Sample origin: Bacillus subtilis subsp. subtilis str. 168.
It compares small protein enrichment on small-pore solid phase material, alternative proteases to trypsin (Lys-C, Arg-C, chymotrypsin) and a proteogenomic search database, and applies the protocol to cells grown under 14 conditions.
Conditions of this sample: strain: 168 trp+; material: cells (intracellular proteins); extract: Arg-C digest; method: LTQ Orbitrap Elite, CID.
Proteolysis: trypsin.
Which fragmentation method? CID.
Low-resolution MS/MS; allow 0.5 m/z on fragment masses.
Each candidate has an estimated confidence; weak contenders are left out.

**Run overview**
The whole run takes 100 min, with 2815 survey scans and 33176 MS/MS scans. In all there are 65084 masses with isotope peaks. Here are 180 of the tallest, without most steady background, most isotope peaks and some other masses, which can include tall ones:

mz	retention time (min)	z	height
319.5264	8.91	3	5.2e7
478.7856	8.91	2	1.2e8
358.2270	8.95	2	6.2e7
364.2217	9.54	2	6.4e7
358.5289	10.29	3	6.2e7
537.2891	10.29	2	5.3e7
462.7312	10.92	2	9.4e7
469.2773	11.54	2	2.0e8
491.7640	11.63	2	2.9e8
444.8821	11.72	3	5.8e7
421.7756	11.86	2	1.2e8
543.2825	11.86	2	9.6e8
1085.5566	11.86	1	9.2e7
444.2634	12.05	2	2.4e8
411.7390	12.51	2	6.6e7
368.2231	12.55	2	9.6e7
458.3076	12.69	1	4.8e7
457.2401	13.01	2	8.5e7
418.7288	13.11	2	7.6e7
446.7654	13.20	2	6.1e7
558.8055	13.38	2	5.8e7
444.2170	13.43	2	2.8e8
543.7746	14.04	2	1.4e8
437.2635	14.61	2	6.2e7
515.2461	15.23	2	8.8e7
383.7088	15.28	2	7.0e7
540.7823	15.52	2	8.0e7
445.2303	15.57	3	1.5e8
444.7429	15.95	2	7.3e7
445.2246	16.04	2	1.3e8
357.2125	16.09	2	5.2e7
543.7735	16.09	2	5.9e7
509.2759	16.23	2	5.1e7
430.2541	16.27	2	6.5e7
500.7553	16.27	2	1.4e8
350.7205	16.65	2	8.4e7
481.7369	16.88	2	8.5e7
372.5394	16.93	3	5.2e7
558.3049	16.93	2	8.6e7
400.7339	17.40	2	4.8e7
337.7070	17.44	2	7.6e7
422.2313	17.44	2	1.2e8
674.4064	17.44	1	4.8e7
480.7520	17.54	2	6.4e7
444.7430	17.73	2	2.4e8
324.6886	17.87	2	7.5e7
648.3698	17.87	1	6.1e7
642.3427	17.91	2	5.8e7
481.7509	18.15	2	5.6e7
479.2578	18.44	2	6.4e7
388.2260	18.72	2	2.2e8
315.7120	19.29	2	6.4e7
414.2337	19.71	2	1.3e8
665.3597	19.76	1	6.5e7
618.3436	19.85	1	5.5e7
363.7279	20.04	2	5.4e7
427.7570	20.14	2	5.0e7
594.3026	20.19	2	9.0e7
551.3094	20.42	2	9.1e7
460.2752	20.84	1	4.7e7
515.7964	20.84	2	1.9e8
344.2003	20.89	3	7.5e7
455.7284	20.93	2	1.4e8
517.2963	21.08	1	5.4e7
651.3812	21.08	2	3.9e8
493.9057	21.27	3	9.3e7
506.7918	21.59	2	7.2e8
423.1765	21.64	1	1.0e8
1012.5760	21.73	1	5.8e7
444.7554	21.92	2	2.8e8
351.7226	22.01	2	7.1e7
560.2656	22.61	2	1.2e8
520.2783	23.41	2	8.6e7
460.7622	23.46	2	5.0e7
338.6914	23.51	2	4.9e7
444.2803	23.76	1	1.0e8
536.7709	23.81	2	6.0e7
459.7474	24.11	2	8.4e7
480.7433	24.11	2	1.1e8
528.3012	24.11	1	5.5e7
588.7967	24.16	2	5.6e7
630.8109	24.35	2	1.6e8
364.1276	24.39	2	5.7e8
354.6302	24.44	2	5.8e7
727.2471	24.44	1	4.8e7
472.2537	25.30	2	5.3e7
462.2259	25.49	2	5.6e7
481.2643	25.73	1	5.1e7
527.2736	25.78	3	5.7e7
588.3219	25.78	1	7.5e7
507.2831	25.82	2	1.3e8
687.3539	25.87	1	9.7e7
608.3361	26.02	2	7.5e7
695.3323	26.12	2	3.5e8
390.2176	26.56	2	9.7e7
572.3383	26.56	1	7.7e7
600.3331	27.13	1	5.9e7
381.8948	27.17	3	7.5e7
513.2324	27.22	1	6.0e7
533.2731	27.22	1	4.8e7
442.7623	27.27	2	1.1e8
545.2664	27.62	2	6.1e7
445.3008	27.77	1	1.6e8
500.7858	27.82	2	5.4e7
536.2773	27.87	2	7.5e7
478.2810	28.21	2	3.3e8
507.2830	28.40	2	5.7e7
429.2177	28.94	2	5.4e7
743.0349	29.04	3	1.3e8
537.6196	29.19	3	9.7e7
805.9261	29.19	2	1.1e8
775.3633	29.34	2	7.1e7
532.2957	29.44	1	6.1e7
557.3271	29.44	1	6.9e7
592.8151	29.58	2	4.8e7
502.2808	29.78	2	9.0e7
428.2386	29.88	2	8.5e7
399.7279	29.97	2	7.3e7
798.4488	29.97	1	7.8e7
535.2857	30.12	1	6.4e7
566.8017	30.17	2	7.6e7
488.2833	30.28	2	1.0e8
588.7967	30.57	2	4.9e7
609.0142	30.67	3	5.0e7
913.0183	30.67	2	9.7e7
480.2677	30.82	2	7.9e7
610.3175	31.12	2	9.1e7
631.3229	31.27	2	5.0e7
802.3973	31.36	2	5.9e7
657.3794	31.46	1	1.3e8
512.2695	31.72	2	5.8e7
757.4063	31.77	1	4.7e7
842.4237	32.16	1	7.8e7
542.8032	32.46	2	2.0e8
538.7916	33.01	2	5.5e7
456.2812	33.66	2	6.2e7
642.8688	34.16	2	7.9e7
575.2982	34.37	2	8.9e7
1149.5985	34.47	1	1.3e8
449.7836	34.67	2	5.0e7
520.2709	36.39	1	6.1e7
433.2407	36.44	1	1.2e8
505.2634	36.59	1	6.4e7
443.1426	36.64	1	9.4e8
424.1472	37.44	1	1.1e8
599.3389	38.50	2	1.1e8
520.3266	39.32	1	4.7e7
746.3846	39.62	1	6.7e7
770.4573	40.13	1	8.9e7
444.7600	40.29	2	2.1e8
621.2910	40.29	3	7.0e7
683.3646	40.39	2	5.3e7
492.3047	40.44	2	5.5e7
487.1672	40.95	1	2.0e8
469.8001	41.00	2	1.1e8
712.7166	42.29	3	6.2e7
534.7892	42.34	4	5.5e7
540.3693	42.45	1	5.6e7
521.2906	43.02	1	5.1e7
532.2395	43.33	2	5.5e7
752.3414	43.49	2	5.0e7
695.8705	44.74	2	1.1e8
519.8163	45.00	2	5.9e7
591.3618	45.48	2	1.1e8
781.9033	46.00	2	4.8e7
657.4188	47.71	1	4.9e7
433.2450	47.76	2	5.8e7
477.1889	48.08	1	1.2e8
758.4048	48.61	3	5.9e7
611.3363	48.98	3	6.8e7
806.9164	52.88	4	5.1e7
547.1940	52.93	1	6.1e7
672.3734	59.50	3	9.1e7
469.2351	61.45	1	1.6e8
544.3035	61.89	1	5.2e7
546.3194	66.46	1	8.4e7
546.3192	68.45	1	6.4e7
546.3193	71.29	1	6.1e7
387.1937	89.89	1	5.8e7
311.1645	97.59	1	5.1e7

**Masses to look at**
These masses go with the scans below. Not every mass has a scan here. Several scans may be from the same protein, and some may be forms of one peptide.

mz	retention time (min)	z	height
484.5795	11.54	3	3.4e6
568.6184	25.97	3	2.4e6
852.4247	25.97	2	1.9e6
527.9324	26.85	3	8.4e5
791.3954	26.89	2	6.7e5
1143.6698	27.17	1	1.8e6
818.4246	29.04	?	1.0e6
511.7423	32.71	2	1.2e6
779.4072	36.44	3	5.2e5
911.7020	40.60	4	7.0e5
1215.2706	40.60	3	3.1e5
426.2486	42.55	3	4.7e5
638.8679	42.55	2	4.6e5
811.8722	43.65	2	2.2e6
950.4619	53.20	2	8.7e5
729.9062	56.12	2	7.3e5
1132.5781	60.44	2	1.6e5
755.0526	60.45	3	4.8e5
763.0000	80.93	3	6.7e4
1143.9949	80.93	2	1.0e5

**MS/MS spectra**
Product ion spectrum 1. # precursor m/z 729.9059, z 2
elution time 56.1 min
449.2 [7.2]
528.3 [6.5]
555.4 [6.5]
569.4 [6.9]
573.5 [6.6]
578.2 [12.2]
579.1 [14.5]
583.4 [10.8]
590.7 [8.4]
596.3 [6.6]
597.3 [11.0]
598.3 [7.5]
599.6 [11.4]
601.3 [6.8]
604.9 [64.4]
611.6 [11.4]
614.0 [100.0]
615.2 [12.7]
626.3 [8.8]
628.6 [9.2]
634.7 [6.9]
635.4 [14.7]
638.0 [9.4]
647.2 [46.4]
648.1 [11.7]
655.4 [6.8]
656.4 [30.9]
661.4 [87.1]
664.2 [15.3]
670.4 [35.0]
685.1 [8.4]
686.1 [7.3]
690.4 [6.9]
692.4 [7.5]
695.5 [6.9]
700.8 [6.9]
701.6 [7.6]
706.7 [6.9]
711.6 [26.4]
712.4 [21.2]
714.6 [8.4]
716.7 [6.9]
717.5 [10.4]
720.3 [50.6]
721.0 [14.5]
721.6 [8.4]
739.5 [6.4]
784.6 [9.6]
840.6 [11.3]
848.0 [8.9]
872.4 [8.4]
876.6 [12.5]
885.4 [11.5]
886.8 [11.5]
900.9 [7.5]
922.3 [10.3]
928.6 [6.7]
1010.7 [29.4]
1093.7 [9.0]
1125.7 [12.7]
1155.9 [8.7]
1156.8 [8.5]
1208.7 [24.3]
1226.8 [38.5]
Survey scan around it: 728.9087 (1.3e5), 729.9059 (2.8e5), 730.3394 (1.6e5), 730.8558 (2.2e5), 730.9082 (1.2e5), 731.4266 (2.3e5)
Putative peptide: ALLDGIEKGIDTIT
Match probability: 99%
Lower-ranked matches: none
Fragment matches:
mz,ion
555.4,a6
583.4,b6
601.3,y6-H2O
614.0,b12++
638.0,y12++
670.4,b13++
695.5,b7-NH3
721.0,precursor-H2O++
840.6,b8
876.6,y8
1010.7,b10
1125.7,b11
1208.7,b12-H2O
1226.8,b12

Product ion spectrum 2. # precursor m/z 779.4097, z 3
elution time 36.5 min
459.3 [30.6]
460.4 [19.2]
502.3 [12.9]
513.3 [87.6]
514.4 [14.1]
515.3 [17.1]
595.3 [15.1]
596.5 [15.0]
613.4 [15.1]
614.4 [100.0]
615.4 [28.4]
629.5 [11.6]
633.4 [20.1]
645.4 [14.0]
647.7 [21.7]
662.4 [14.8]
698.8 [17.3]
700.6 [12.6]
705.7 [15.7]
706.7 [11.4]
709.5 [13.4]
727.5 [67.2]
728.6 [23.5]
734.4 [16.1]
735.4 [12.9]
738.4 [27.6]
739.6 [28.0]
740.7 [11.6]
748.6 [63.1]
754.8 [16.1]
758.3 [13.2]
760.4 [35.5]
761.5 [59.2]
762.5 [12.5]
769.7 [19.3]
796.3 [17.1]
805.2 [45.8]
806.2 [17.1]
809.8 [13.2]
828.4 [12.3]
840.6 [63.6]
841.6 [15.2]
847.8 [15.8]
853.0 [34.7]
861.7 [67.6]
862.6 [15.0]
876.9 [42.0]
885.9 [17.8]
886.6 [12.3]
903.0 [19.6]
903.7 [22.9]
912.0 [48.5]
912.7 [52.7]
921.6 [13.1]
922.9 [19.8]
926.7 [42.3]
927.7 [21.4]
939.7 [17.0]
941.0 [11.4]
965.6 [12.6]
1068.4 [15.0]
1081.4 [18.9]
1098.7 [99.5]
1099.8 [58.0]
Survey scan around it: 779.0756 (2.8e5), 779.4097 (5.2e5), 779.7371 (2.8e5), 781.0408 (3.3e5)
Putative peptide: AEGKQADQGPVEGEVILTPIQR picked at isotope +1
Match probability: 65%
Lower-ranked matches: AEGKQADQ(+0.98)GPVEGEVILTPIQR, 10%; none of these, 25%
A deamidated peptide is hard to tell from a heavier isotope of the unmodified one.
Fragment matches for the leading candidate:
mz,ion
513.3,y4
614.4,y5
615.4,y5 13C
698.8,b14++
709.5,y6-H2O
727.5,y6
728.6,y6 13C
748.6,b15++
805.2,b16++
828.4,b8
840.6,y7
841.6,y7 13C
861.7,b17++
912.0,b18++ or y17++
939.7,y8
1068.4,y20++ or y9
1081.4,b21++ or b11

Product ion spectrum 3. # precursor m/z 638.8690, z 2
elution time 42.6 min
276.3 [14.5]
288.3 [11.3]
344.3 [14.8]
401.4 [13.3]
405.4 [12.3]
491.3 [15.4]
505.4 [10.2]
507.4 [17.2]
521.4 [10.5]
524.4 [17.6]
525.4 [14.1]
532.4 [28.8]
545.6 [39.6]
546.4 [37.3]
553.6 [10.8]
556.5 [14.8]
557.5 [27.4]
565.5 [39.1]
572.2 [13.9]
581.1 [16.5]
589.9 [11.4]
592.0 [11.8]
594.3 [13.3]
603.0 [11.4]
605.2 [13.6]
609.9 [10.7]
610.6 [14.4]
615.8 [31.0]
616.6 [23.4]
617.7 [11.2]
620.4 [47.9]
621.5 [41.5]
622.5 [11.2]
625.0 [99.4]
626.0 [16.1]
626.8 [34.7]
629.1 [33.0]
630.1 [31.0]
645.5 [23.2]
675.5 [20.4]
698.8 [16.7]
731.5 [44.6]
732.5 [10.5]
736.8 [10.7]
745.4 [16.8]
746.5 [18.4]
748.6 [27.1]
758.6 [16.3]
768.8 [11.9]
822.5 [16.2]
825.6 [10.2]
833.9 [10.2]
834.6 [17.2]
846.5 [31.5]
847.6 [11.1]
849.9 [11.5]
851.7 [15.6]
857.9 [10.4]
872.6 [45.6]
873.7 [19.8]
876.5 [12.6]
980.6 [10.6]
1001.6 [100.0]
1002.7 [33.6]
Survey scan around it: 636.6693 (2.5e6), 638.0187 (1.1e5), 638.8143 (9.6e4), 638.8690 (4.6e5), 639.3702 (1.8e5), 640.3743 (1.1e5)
Putative peptide: FKENLLMLIR
Match probability: 99%
Lower-ranked matches: none
Fragment matches:
mz,ion
276.3,b2
288.3,y2
401.4,y3
405.4,b3
491.3,a4
532.4,y4
565.5,y9++
645.5,y5
745.4,b6
758.6,y6
872.6,y7
873.7,y7 13C
876.5,b7
1001.6,y8
1002.7,y8 13C

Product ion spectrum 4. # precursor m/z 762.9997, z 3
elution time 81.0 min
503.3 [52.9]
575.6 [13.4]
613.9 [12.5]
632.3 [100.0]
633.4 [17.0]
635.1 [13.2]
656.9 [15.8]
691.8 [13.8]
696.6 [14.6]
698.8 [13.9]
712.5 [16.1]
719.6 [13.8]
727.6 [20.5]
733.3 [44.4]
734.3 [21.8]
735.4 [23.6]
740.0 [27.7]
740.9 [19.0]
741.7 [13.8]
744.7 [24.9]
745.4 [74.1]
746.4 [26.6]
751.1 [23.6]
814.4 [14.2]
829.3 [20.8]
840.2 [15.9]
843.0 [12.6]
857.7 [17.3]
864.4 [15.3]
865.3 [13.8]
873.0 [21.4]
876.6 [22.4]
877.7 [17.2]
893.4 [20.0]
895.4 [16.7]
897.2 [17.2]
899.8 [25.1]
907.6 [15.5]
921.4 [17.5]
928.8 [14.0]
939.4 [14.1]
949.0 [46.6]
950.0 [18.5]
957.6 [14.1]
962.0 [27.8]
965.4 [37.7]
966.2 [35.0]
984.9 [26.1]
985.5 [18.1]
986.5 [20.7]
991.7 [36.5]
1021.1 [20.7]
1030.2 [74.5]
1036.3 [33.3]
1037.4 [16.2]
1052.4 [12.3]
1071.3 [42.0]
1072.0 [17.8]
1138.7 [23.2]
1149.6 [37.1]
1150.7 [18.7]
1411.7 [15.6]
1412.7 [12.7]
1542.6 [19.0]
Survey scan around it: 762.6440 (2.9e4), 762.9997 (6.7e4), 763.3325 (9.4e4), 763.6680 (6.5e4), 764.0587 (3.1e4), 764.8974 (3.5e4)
Putative peptide: DLEMDEMGDIFDMLEENLK
Match probability: 99%
Lower-ranked matches: none
Fragment matches:
mz,ion
503.3,y4
575.6,b10++
632.3,y5
633.4,y5 13C
712.5,y12++
733.3,b6
734.3,b6 13C
745.4,y6
746.4,y6 13C
864.4,b7
876.6,y7
899.8,y15++
921.4,b8
957.6,b16++
965.4,y16++
991.7,y8
1030.2,y17++
1036.3,b9
1037.4,b9 13C
1071.3,b18++
1138.7,y9
1149.6,b10
1150.7,b10 13C
1411.7,b12
1412.7,b12 13C
1542.6,b13

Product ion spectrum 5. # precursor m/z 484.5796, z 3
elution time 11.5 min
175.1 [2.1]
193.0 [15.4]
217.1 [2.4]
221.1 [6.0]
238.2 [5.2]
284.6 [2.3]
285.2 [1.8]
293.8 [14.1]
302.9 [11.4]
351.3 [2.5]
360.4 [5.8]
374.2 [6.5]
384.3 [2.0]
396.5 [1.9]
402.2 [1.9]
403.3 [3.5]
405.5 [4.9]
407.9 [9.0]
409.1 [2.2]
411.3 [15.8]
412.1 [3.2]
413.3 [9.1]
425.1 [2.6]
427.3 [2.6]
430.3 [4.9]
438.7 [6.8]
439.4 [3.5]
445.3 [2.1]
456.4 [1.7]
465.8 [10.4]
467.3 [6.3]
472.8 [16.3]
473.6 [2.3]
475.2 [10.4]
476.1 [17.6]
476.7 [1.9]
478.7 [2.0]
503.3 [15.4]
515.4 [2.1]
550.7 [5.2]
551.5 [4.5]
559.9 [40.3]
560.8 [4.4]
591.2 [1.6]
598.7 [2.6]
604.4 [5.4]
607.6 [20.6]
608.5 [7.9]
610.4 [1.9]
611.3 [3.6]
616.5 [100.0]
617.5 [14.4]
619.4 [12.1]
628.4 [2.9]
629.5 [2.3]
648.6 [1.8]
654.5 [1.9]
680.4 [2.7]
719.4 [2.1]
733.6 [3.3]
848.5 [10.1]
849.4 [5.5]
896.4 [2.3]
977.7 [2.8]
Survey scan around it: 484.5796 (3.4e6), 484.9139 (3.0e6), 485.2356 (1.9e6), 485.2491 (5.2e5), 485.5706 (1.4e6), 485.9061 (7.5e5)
Putative peptide: GYLNREDETAKR
Match probability: 99%
Lower-ranked matches: none
Fragment matches:
mz,ion
175.1,y1
193.0,a2
221.1,b2
302.9,b5++ or y5++
360.4,y6++
374.2,y3
411.3,y10+++
430.3,b4-H2O
465.8,y11+++
475.2,y4
559.9,y9++
607.6,y10-H2O++
616.5,y10++
719.4,y6
733.6,b6
848.5,y7 or b7
977.7,b8

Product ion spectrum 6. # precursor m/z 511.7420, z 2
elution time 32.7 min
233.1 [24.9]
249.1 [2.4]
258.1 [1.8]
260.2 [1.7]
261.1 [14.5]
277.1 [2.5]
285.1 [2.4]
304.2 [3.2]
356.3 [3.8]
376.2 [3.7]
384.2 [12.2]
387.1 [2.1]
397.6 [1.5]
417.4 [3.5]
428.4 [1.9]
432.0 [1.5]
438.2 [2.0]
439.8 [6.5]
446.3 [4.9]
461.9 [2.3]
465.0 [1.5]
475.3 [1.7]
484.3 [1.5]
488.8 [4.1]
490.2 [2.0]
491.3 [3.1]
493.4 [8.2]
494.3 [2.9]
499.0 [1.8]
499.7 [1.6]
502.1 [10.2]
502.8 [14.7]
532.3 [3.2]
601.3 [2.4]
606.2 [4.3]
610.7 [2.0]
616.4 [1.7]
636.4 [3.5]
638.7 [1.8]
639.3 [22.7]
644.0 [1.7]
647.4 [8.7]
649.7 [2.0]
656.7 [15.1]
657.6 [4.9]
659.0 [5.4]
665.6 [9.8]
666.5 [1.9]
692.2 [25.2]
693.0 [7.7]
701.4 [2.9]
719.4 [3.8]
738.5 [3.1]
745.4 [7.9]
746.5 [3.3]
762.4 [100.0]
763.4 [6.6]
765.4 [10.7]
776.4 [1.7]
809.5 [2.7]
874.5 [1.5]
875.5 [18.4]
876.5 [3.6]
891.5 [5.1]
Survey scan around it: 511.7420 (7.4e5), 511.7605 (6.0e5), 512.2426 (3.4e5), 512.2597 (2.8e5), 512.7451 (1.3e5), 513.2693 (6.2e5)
Putative peptide: FLDDDIER
Match probability: 99%
Lower-ranked matches: none
Fragment matches:
mz,ion
233.1,a2
261.1,b2
304.2,y2
376.2,b3
417.4,y3
491.3,b4
502.8,precursor-H2O++
532.3,y4
606.2,b5
647.4,y5
701.4,b6-H2O
719.4,b6
762.4,y6
763.4,y6 13C
875.5,y7
876.5,y7 13C

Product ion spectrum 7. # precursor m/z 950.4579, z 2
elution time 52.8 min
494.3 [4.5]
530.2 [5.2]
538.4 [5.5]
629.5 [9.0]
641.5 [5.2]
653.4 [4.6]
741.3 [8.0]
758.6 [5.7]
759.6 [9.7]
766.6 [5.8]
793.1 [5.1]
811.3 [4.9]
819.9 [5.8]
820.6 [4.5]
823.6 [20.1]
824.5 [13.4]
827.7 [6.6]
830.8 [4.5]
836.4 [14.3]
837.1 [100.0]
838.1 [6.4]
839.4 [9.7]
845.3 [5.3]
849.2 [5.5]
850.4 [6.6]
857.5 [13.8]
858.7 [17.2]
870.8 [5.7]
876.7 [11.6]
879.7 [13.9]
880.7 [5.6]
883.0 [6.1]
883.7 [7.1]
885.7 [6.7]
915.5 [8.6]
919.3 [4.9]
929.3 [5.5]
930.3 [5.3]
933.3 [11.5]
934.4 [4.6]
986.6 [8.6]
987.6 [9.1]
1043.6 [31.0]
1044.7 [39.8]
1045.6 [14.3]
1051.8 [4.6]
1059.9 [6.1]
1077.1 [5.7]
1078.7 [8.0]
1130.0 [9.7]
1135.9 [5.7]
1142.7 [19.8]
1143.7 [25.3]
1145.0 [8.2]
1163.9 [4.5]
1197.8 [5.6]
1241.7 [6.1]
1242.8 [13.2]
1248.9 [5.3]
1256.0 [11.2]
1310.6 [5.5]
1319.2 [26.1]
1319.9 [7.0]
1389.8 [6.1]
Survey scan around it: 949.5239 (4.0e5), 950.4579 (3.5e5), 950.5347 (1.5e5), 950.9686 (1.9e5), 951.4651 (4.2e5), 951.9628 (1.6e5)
Putative peptide: EVPDAFVVGYGLDYAER
Match probability: 99%
Lower-ranked matches: none
Fragment matches:
mz,ion
494.3,b5-H2O
538.4,y4
641.5,b6-H2O
653.4,y5
758.6,b7
766.6,y6
823.6,y7
824.5,y7 13C
857.5,b8
986.6,y8
1043.6,y9
1142.7,y10
1241.7,y11

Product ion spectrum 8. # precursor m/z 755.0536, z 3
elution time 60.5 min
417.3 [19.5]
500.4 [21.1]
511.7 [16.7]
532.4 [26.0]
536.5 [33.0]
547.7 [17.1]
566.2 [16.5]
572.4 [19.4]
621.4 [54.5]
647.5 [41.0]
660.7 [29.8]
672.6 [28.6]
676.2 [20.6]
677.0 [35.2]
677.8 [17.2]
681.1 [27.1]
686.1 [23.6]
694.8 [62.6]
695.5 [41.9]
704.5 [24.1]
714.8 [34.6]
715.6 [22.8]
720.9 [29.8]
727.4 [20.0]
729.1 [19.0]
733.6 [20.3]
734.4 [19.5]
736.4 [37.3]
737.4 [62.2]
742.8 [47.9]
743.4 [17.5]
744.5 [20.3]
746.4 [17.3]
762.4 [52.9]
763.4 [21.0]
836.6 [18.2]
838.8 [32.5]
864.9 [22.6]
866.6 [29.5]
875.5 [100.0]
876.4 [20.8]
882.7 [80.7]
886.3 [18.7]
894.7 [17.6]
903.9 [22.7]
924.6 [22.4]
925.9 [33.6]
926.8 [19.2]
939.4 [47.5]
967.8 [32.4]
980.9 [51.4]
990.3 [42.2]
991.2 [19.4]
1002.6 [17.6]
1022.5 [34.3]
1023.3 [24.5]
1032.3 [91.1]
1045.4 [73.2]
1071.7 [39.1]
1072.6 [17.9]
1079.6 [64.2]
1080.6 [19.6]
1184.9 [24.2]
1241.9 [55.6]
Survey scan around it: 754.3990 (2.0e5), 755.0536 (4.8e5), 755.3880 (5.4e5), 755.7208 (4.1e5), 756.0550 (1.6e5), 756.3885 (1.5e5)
Against scan 6, this peptide measures about 1240.67 Da heavier. Recurring here: scan 6's y3, y4, y5, y6 and y7.
Putative peptide: SLDAINELSKLGFLDDDIER
Match probability: 99%
Lower-ranked matches: none
Fragment matches:
mz,ion
417.3,y3
500.4,b5
532.4,y4
536.5,b10++
621.4,b12++
647.5,y5
686.1,b13-H2O++
694.8,b13++
704.5,y12++
743.4,b7
762.4,y6
763.4,y6 13C
866.6,b16++
875.5,y7
876.4,y7 13C
882.7,y15++
939.4,y16++
980.9,b18++
1022.5,y8
1032.3,y18++
1045.4,b19++
1071.7,b10
1072.6,b10 13C
1079.6,y9
1080.6,y9 13C
1241.9,b12

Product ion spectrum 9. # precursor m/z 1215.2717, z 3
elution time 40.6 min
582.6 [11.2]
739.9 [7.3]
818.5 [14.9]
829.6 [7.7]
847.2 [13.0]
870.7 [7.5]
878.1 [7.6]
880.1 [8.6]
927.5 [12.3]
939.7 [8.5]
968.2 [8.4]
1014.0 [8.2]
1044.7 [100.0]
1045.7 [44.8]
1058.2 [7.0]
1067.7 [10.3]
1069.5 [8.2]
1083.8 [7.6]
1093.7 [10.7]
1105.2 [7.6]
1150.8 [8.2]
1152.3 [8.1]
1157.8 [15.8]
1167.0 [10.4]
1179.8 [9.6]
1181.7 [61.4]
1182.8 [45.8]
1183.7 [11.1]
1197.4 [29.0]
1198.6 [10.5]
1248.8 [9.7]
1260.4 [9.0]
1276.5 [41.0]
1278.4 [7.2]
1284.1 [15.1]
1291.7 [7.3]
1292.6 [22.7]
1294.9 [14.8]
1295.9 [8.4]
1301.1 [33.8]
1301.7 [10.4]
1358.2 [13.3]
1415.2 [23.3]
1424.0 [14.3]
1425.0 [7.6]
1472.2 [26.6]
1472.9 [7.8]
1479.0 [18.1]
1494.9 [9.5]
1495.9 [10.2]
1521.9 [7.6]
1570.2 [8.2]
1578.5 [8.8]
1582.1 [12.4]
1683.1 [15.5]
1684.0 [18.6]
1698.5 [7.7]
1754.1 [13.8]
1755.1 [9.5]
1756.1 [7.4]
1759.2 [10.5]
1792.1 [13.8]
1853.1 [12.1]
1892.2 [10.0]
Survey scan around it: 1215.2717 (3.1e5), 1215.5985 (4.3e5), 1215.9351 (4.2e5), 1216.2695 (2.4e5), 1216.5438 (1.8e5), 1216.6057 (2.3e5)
Putative peptide: KPYTLVNNYGPTENTVVATSAEIHPEEGSLSIGR
Match probability: 90%
Lower-ranked matches: none
Fragment matches:
mz,ion
818.5,y8
847.2,b15++
1044.7,y10
1045.7,y10 13C
1093.7,b9
1150.8,b10
1167.0,b22-H2O++ or y33-H2O+++
1181.7,y11
1182.8,y11 13C
1276.5,y25++
1291.7,b24-H2O++
1294.9,y12
1295.9,y12 13C
1301.1,b24++
1424.0,y13
1425.0,y13 13C
1472.2,y28++
1494.9,y14
1495.9,y14 13C
1582.1,y15
1683.1,y16
1684.0,y16 13C
1754.1,y17
1755.1,y17 13C
1792.1,b16
1853.1,y18

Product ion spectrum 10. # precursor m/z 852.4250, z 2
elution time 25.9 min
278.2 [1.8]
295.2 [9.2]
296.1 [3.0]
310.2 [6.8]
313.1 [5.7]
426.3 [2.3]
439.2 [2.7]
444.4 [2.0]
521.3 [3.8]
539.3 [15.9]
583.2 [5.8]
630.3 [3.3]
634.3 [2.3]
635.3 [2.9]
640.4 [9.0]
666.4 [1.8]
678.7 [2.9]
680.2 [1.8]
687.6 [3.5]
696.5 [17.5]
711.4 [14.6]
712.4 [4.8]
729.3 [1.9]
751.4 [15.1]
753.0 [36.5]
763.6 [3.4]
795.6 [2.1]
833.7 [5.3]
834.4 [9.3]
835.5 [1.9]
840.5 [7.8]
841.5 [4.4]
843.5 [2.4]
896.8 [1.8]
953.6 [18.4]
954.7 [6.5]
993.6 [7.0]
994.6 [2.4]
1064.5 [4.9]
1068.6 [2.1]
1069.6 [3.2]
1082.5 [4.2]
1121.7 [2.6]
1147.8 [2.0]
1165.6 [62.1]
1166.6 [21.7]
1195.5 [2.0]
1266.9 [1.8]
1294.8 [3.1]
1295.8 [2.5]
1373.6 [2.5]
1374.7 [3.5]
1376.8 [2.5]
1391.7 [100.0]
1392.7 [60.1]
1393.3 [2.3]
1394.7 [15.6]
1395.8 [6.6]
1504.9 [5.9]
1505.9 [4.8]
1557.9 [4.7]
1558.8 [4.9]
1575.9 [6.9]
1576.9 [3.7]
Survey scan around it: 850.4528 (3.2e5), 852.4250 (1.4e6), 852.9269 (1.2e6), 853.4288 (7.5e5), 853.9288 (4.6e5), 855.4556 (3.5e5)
Putative peptide: KALPEPDIEAGSGEYK
Match probability: 99%
Lower-ranked matches: none
Fragment matches:
mz,ion
295.2,b3-H2O
310.2,y2
313.1,b3
439.2,y3
521.3,b5-H2O
539.3,b5
640.4,y6
696.5,y13++
711.4,y7
712.4,y7 13C
751.4,b7
753.0,y14++
840.5,y8
841.5,y8 13C
843.5,precursor-H2O++
953.6,y9
954.7,y9 13C
993.6,b9
994.6,b9 13C
1064.5,b10
1068.6,y10
1121.7,b11
1165.6,y11
1166.6,y11 13C
1294.8,y12
1295.8,y12 13C
1373.6,y13-H2O
1374.7,y13-NH3
1376.8,b14-H2O
1391.7,y13
1392.7,y13 13C
1394.7,b14
1395.8,b14 13C
1504.9,y14
1505.9,y14 13C
1558.8,y15-NH3
1575.9,y15
1576.9,y15 13C

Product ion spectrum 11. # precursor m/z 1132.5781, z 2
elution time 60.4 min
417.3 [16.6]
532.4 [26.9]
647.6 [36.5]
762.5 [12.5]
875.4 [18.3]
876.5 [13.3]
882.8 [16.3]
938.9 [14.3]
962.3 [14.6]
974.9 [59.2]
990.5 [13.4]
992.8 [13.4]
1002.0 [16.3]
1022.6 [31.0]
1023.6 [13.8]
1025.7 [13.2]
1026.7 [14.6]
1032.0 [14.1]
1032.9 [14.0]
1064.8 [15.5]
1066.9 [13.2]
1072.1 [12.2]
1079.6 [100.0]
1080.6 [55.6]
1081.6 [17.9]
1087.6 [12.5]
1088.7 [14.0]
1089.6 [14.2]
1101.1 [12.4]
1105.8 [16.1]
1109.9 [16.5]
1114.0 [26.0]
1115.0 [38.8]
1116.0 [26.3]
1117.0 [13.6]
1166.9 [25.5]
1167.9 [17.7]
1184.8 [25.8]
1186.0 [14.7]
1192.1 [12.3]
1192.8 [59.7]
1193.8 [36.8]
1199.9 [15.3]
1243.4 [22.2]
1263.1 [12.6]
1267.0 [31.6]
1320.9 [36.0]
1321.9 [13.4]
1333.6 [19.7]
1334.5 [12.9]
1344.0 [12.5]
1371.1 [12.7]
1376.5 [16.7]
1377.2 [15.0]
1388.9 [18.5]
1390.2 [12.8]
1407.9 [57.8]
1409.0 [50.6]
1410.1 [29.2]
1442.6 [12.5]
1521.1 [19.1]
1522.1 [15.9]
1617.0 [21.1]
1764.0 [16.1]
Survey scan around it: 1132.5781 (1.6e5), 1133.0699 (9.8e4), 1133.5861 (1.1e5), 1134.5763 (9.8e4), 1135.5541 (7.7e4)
Putative peptide: SLDAINELSKLGFLDDDIER picked at isotope +1
Match probability: 99%
Lower-ranked matches: none
Fragment matches:
mz,ion
417.3,y3
532.4,y4
647.6,y5
762.5,y6
882.8,y15++
974.9,y17++
1022.6,y8
1023.6,y8 13C
1079.6,y9
1080.6,y9 13C
1088.7,y19++
1166.9,b11-H2O
1167.9,b11-H2O 13C
1184.8,b11
1186.0,b11 13C
1192.8,y10
1193.8,y10 13C
1320.9,y11
1321.9,y11 13C
1388.9,b13
1407.9,y12
1409.0,y12 13C
1521.1,y13
1522.1,y13 13C
1617.0,b15
1764.0,y15

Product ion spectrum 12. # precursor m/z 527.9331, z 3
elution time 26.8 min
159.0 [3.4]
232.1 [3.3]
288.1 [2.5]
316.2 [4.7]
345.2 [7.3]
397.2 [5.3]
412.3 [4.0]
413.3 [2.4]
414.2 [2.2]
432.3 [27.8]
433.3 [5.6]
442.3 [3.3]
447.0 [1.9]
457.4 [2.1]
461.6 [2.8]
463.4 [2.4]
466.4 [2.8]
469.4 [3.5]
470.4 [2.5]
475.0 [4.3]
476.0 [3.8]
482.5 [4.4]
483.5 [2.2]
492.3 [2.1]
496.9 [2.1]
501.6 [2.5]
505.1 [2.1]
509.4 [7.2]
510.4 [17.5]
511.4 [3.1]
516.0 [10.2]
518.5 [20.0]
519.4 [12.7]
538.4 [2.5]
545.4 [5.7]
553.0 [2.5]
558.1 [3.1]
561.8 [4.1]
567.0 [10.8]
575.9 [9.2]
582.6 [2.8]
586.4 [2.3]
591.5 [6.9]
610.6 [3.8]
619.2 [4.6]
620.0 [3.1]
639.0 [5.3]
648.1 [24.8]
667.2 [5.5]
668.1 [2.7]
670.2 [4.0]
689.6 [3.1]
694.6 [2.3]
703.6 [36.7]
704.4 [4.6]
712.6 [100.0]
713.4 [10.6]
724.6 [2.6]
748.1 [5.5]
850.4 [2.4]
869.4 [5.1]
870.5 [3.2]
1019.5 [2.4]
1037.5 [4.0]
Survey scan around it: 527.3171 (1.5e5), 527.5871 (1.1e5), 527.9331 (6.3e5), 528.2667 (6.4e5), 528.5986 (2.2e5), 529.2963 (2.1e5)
Putative peptide: SAEIHPEEGSLSIGR
Match probability: 99%
Lower-ranked matches: none
Fragment matches:
mz,ion
159.0,b2
232.1,y2
288.1,b3
432.3,y4
433.3,y4 13C
510.4,b10-H2O++ or a5
538.4,b5
545.4,y5
567.0,b11-H2O++
575.9,b11++
591.5,y11++
648.1,y12++
712.6,y13++
748.1,y14++
1037.5,b10

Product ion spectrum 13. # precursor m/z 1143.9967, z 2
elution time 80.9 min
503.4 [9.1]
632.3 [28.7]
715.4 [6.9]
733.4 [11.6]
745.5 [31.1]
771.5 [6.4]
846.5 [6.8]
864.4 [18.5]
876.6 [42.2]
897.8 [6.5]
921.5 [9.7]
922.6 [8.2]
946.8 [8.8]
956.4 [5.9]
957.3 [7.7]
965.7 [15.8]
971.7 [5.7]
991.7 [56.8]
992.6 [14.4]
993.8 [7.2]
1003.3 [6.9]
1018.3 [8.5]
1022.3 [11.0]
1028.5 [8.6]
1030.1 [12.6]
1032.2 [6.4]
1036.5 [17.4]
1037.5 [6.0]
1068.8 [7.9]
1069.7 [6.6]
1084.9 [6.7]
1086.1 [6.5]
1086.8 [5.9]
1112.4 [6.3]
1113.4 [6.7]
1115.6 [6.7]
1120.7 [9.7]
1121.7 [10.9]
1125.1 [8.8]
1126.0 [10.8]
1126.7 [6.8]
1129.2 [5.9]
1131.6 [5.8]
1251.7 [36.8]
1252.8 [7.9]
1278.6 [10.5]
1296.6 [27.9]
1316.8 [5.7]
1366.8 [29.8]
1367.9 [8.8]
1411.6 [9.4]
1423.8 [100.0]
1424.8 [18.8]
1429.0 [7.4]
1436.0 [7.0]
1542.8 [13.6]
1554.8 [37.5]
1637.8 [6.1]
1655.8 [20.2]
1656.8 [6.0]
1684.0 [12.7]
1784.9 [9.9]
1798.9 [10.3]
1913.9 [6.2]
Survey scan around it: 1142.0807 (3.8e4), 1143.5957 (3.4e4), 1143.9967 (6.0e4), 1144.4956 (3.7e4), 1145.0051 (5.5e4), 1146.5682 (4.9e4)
The same neutral mass as scan 4, in a different charge state and at about the same time. The peaks in common include scan 4's b13, y4, y5, y6, y7, y8, y16++ and y17++.
Putative peptide: DLEMDEMGDIFDMLEENLK
Match probability: 99%
Lower-ranked matches: none
Fragment matches:
mz,ion
503.4,y4
632.3,y5
715.4,b6-H2O
733.4,b6
745.5,y6
846.5,b7-H2O
864.4,b7
876.6,y7
921.5,b8
965.7,y16++
991.7,y8
992.6,y8 13C
1030.1,y17++
1036.5,b9
1037.5,b9 13C
1086.8,y18++
1120.7,y9-H2O
1121.7,y9-NH3
1131.6,b10-H2O
1251.7,y10
1252.8,y10 13C
1278.6,b11-H2O
1296.6,b11
1366.8,y11
1367.9,y11 13C
1411.6,b12
1423.8,y12
1424.8,y12 13C
1542.8,b13
1554.8,y13
1637.8,b14-H2O
1655.8,b14
1656.8,b14 13C
1684.0,y14
1784.9,b15
1798.9,y15
1913.9,b16

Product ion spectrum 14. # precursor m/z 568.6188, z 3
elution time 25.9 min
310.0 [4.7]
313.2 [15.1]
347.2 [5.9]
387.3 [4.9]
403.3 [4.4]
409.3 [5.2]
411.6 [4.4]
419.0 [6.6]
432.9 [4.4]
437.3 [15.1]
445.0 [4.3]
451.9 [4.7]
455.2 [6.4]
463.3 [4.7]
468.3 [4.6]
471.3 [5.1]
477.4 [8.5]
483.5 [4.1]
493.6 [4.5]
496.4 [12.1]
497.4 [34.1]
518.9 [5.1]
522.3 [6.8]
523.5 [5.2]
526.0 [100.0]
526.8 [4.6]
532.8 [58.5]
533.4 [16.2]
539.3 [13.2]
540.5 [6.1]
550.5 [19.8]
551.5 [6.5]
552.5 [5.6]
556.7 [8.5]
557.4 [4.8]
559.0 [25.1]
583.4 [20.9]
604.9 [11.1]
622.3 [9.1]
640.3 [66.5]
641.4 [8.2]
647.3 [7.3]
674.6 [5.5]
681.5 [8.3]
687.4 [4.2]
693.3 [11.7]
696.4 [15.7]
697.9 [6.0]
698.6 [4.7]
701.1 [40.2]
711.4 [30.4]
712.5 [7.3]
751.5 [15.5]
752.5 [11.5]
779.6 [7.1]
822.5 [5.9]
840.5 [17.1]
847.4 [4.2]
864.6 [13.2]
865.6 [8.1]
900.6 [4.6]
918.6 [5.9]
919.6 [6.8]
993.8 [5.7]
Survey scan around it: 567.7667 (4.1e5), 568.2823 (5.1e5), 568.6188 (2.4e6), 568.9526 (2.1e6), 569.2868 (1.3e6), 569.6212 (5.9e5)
The same neutral mass as scan 10, in a different charge state and at about the same time. The peaks in common include scan 10's b3, b5, b7, b9, y6, y7, y8 and y13++.
Putative peptide: KALPEPDIEAGSGEYK
Match probability: 99%
Lower-ranked matches: none
Fragment matches:
mz,ion
313.2,b3
432.9,b8++
477.4,y9++
496.4,y4
497.4,b9++
526.0,y10-H2O++
532.8,b10++
539.3,b5
540.5,b5 13C
583.4,y5 or y11++
604.9,b12++
622.3,y6-H2O
640.3,y6
641.4,y6 13C
693.3,y7-H2O
696.4,y13++
697.9,b14++
711.4,y7
712.5,y7 13C
751.5,b7
840.5,y8
864.6,b8
865.6,b8 13C
993.8,b9

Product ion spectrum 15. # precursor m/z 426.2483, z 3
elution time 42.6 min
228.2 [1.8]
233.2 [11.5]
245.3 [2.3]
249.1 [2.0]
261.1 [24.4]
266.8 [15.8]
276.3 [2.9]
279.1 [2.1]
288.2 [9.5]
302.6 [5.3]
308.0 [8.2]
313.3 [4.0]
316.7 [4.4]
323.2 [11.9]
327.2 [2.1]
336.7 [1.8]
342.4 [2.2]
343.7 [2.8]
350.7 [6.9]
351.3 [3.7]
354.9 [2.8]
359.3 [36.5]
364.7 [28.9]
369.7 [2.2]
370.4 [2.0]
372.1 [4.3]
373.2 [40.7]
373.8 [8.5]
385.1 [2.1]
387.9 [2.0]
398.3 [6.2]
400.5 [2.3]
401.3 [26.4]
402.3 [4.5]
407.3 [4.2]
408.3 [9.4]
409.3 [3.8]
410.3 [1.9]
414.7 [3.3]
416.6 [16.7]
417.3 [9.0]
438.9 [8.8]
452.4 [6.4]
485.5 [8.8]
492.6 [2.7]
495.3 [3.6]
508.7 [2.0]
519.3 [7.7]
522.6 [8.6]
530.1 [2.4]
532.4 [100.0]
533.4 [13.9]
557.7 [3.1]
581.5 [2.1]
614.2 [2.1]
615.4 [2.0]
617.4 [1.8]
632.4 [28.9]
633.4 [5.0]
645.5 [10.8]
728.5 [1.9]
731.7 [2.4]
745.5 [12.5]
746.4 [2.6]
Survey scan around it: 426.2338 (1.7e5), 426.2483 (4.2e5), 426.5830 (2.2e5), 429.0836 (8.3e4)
The same neutral mass as scan 3, in a different charge state and at about the same time. Recurring here: scan 3's b2, b6, y2, y3, y4 and y5.
Putative peptide: FKENLLMLIR
Match probability: 90%
Lower-ranked matches: none
Fragment matches:
mz,ion
266.8,y4++
276.3,b2
288.2,y2
316.7,b5++
323.2,y5++
373.2,b6++
401.3,y3
402.3,y3 13C
438.9,b7++
495.3,b8++
519.3,b4
532.4,y4
533.4,y4 13C
632.4,b5
633.4,b5 13C
645.5,y5
745.5,b6
746.4,b6 13C

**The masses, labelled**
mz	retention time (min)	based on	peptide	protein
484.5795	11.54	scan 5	GYLNREDETAKR	srfAB (or a close relative)
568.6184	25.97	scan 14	KALPEPDIEAGSGEYK	srfAB (or a close relative)
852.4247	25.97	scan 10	KALPEPDIEAGSGEYK	srfAB (or a close relative)
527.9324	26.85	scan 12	SAEIHPEEGSLSIGR	srfAB (or a close relative)
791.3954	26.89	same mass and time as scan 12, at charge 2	SAEIHPEEGSLSIGR	srfAB (or a close relative)
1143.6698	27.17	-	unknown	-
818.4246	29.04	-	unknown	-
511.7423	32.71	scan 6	FLDDDIER	yqaP
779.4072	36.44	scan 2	AEGKQADQGPVEGEVILTPIQR picked at isotope +1 (uncertain)	srfAB (or a close relative), if the peptide is right
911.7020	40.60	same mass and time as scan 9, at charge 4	KPYTLVNNYGPTENTVVATSAEIHPEEGSLSIGR	srfAB (or a close relative)
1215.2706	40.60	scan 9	KPYTLVNNYGPTENTVVATSAEIHPEEGSLSIGR	srfAB (or a close relative)
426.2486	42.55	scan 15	FKENLLMLIR	srfAB
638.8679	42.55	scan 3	FKENLLMLIR	srfAB
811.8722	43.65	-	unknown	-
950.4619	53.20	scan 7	EVPDAFVVGYGLDYAER	hprT
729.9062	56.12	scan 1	ALLDGIEKGIDTIT	yqaP
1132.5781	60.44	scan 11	SLDAINELSKLGFLDDDIER picked at isotope +1	yqaP
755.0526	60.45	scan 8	SLDAINELSKLGFLDDDIER	yqaP
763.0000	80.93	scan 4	DLEMDEMGDIFDMLEENLK	srfAB
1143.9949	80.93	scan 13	DLEMDEMGDIFDMLEENLK	srfAB

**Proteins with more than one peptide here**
- Scans 1, 6, 8 and 11: 3 peptides of Uncharacterized protein YqaP (yqaP, P45913). These scans cover residues 38-57 and 219-232 of its 309 residues.
- Scans 3, 4, 5, 9, 10, 12, 13, 14 and 15: 6 peptides of Surfactin synthase subunit 2 (srfAB, Q04747). These scans cover residues 2816-2849, 2884-2895, 3018-3033, 3537-3546 and 3565-3583 of its 3583 residues. 4 of the peptides could also come from a close relative. Scan 2 may belong here too.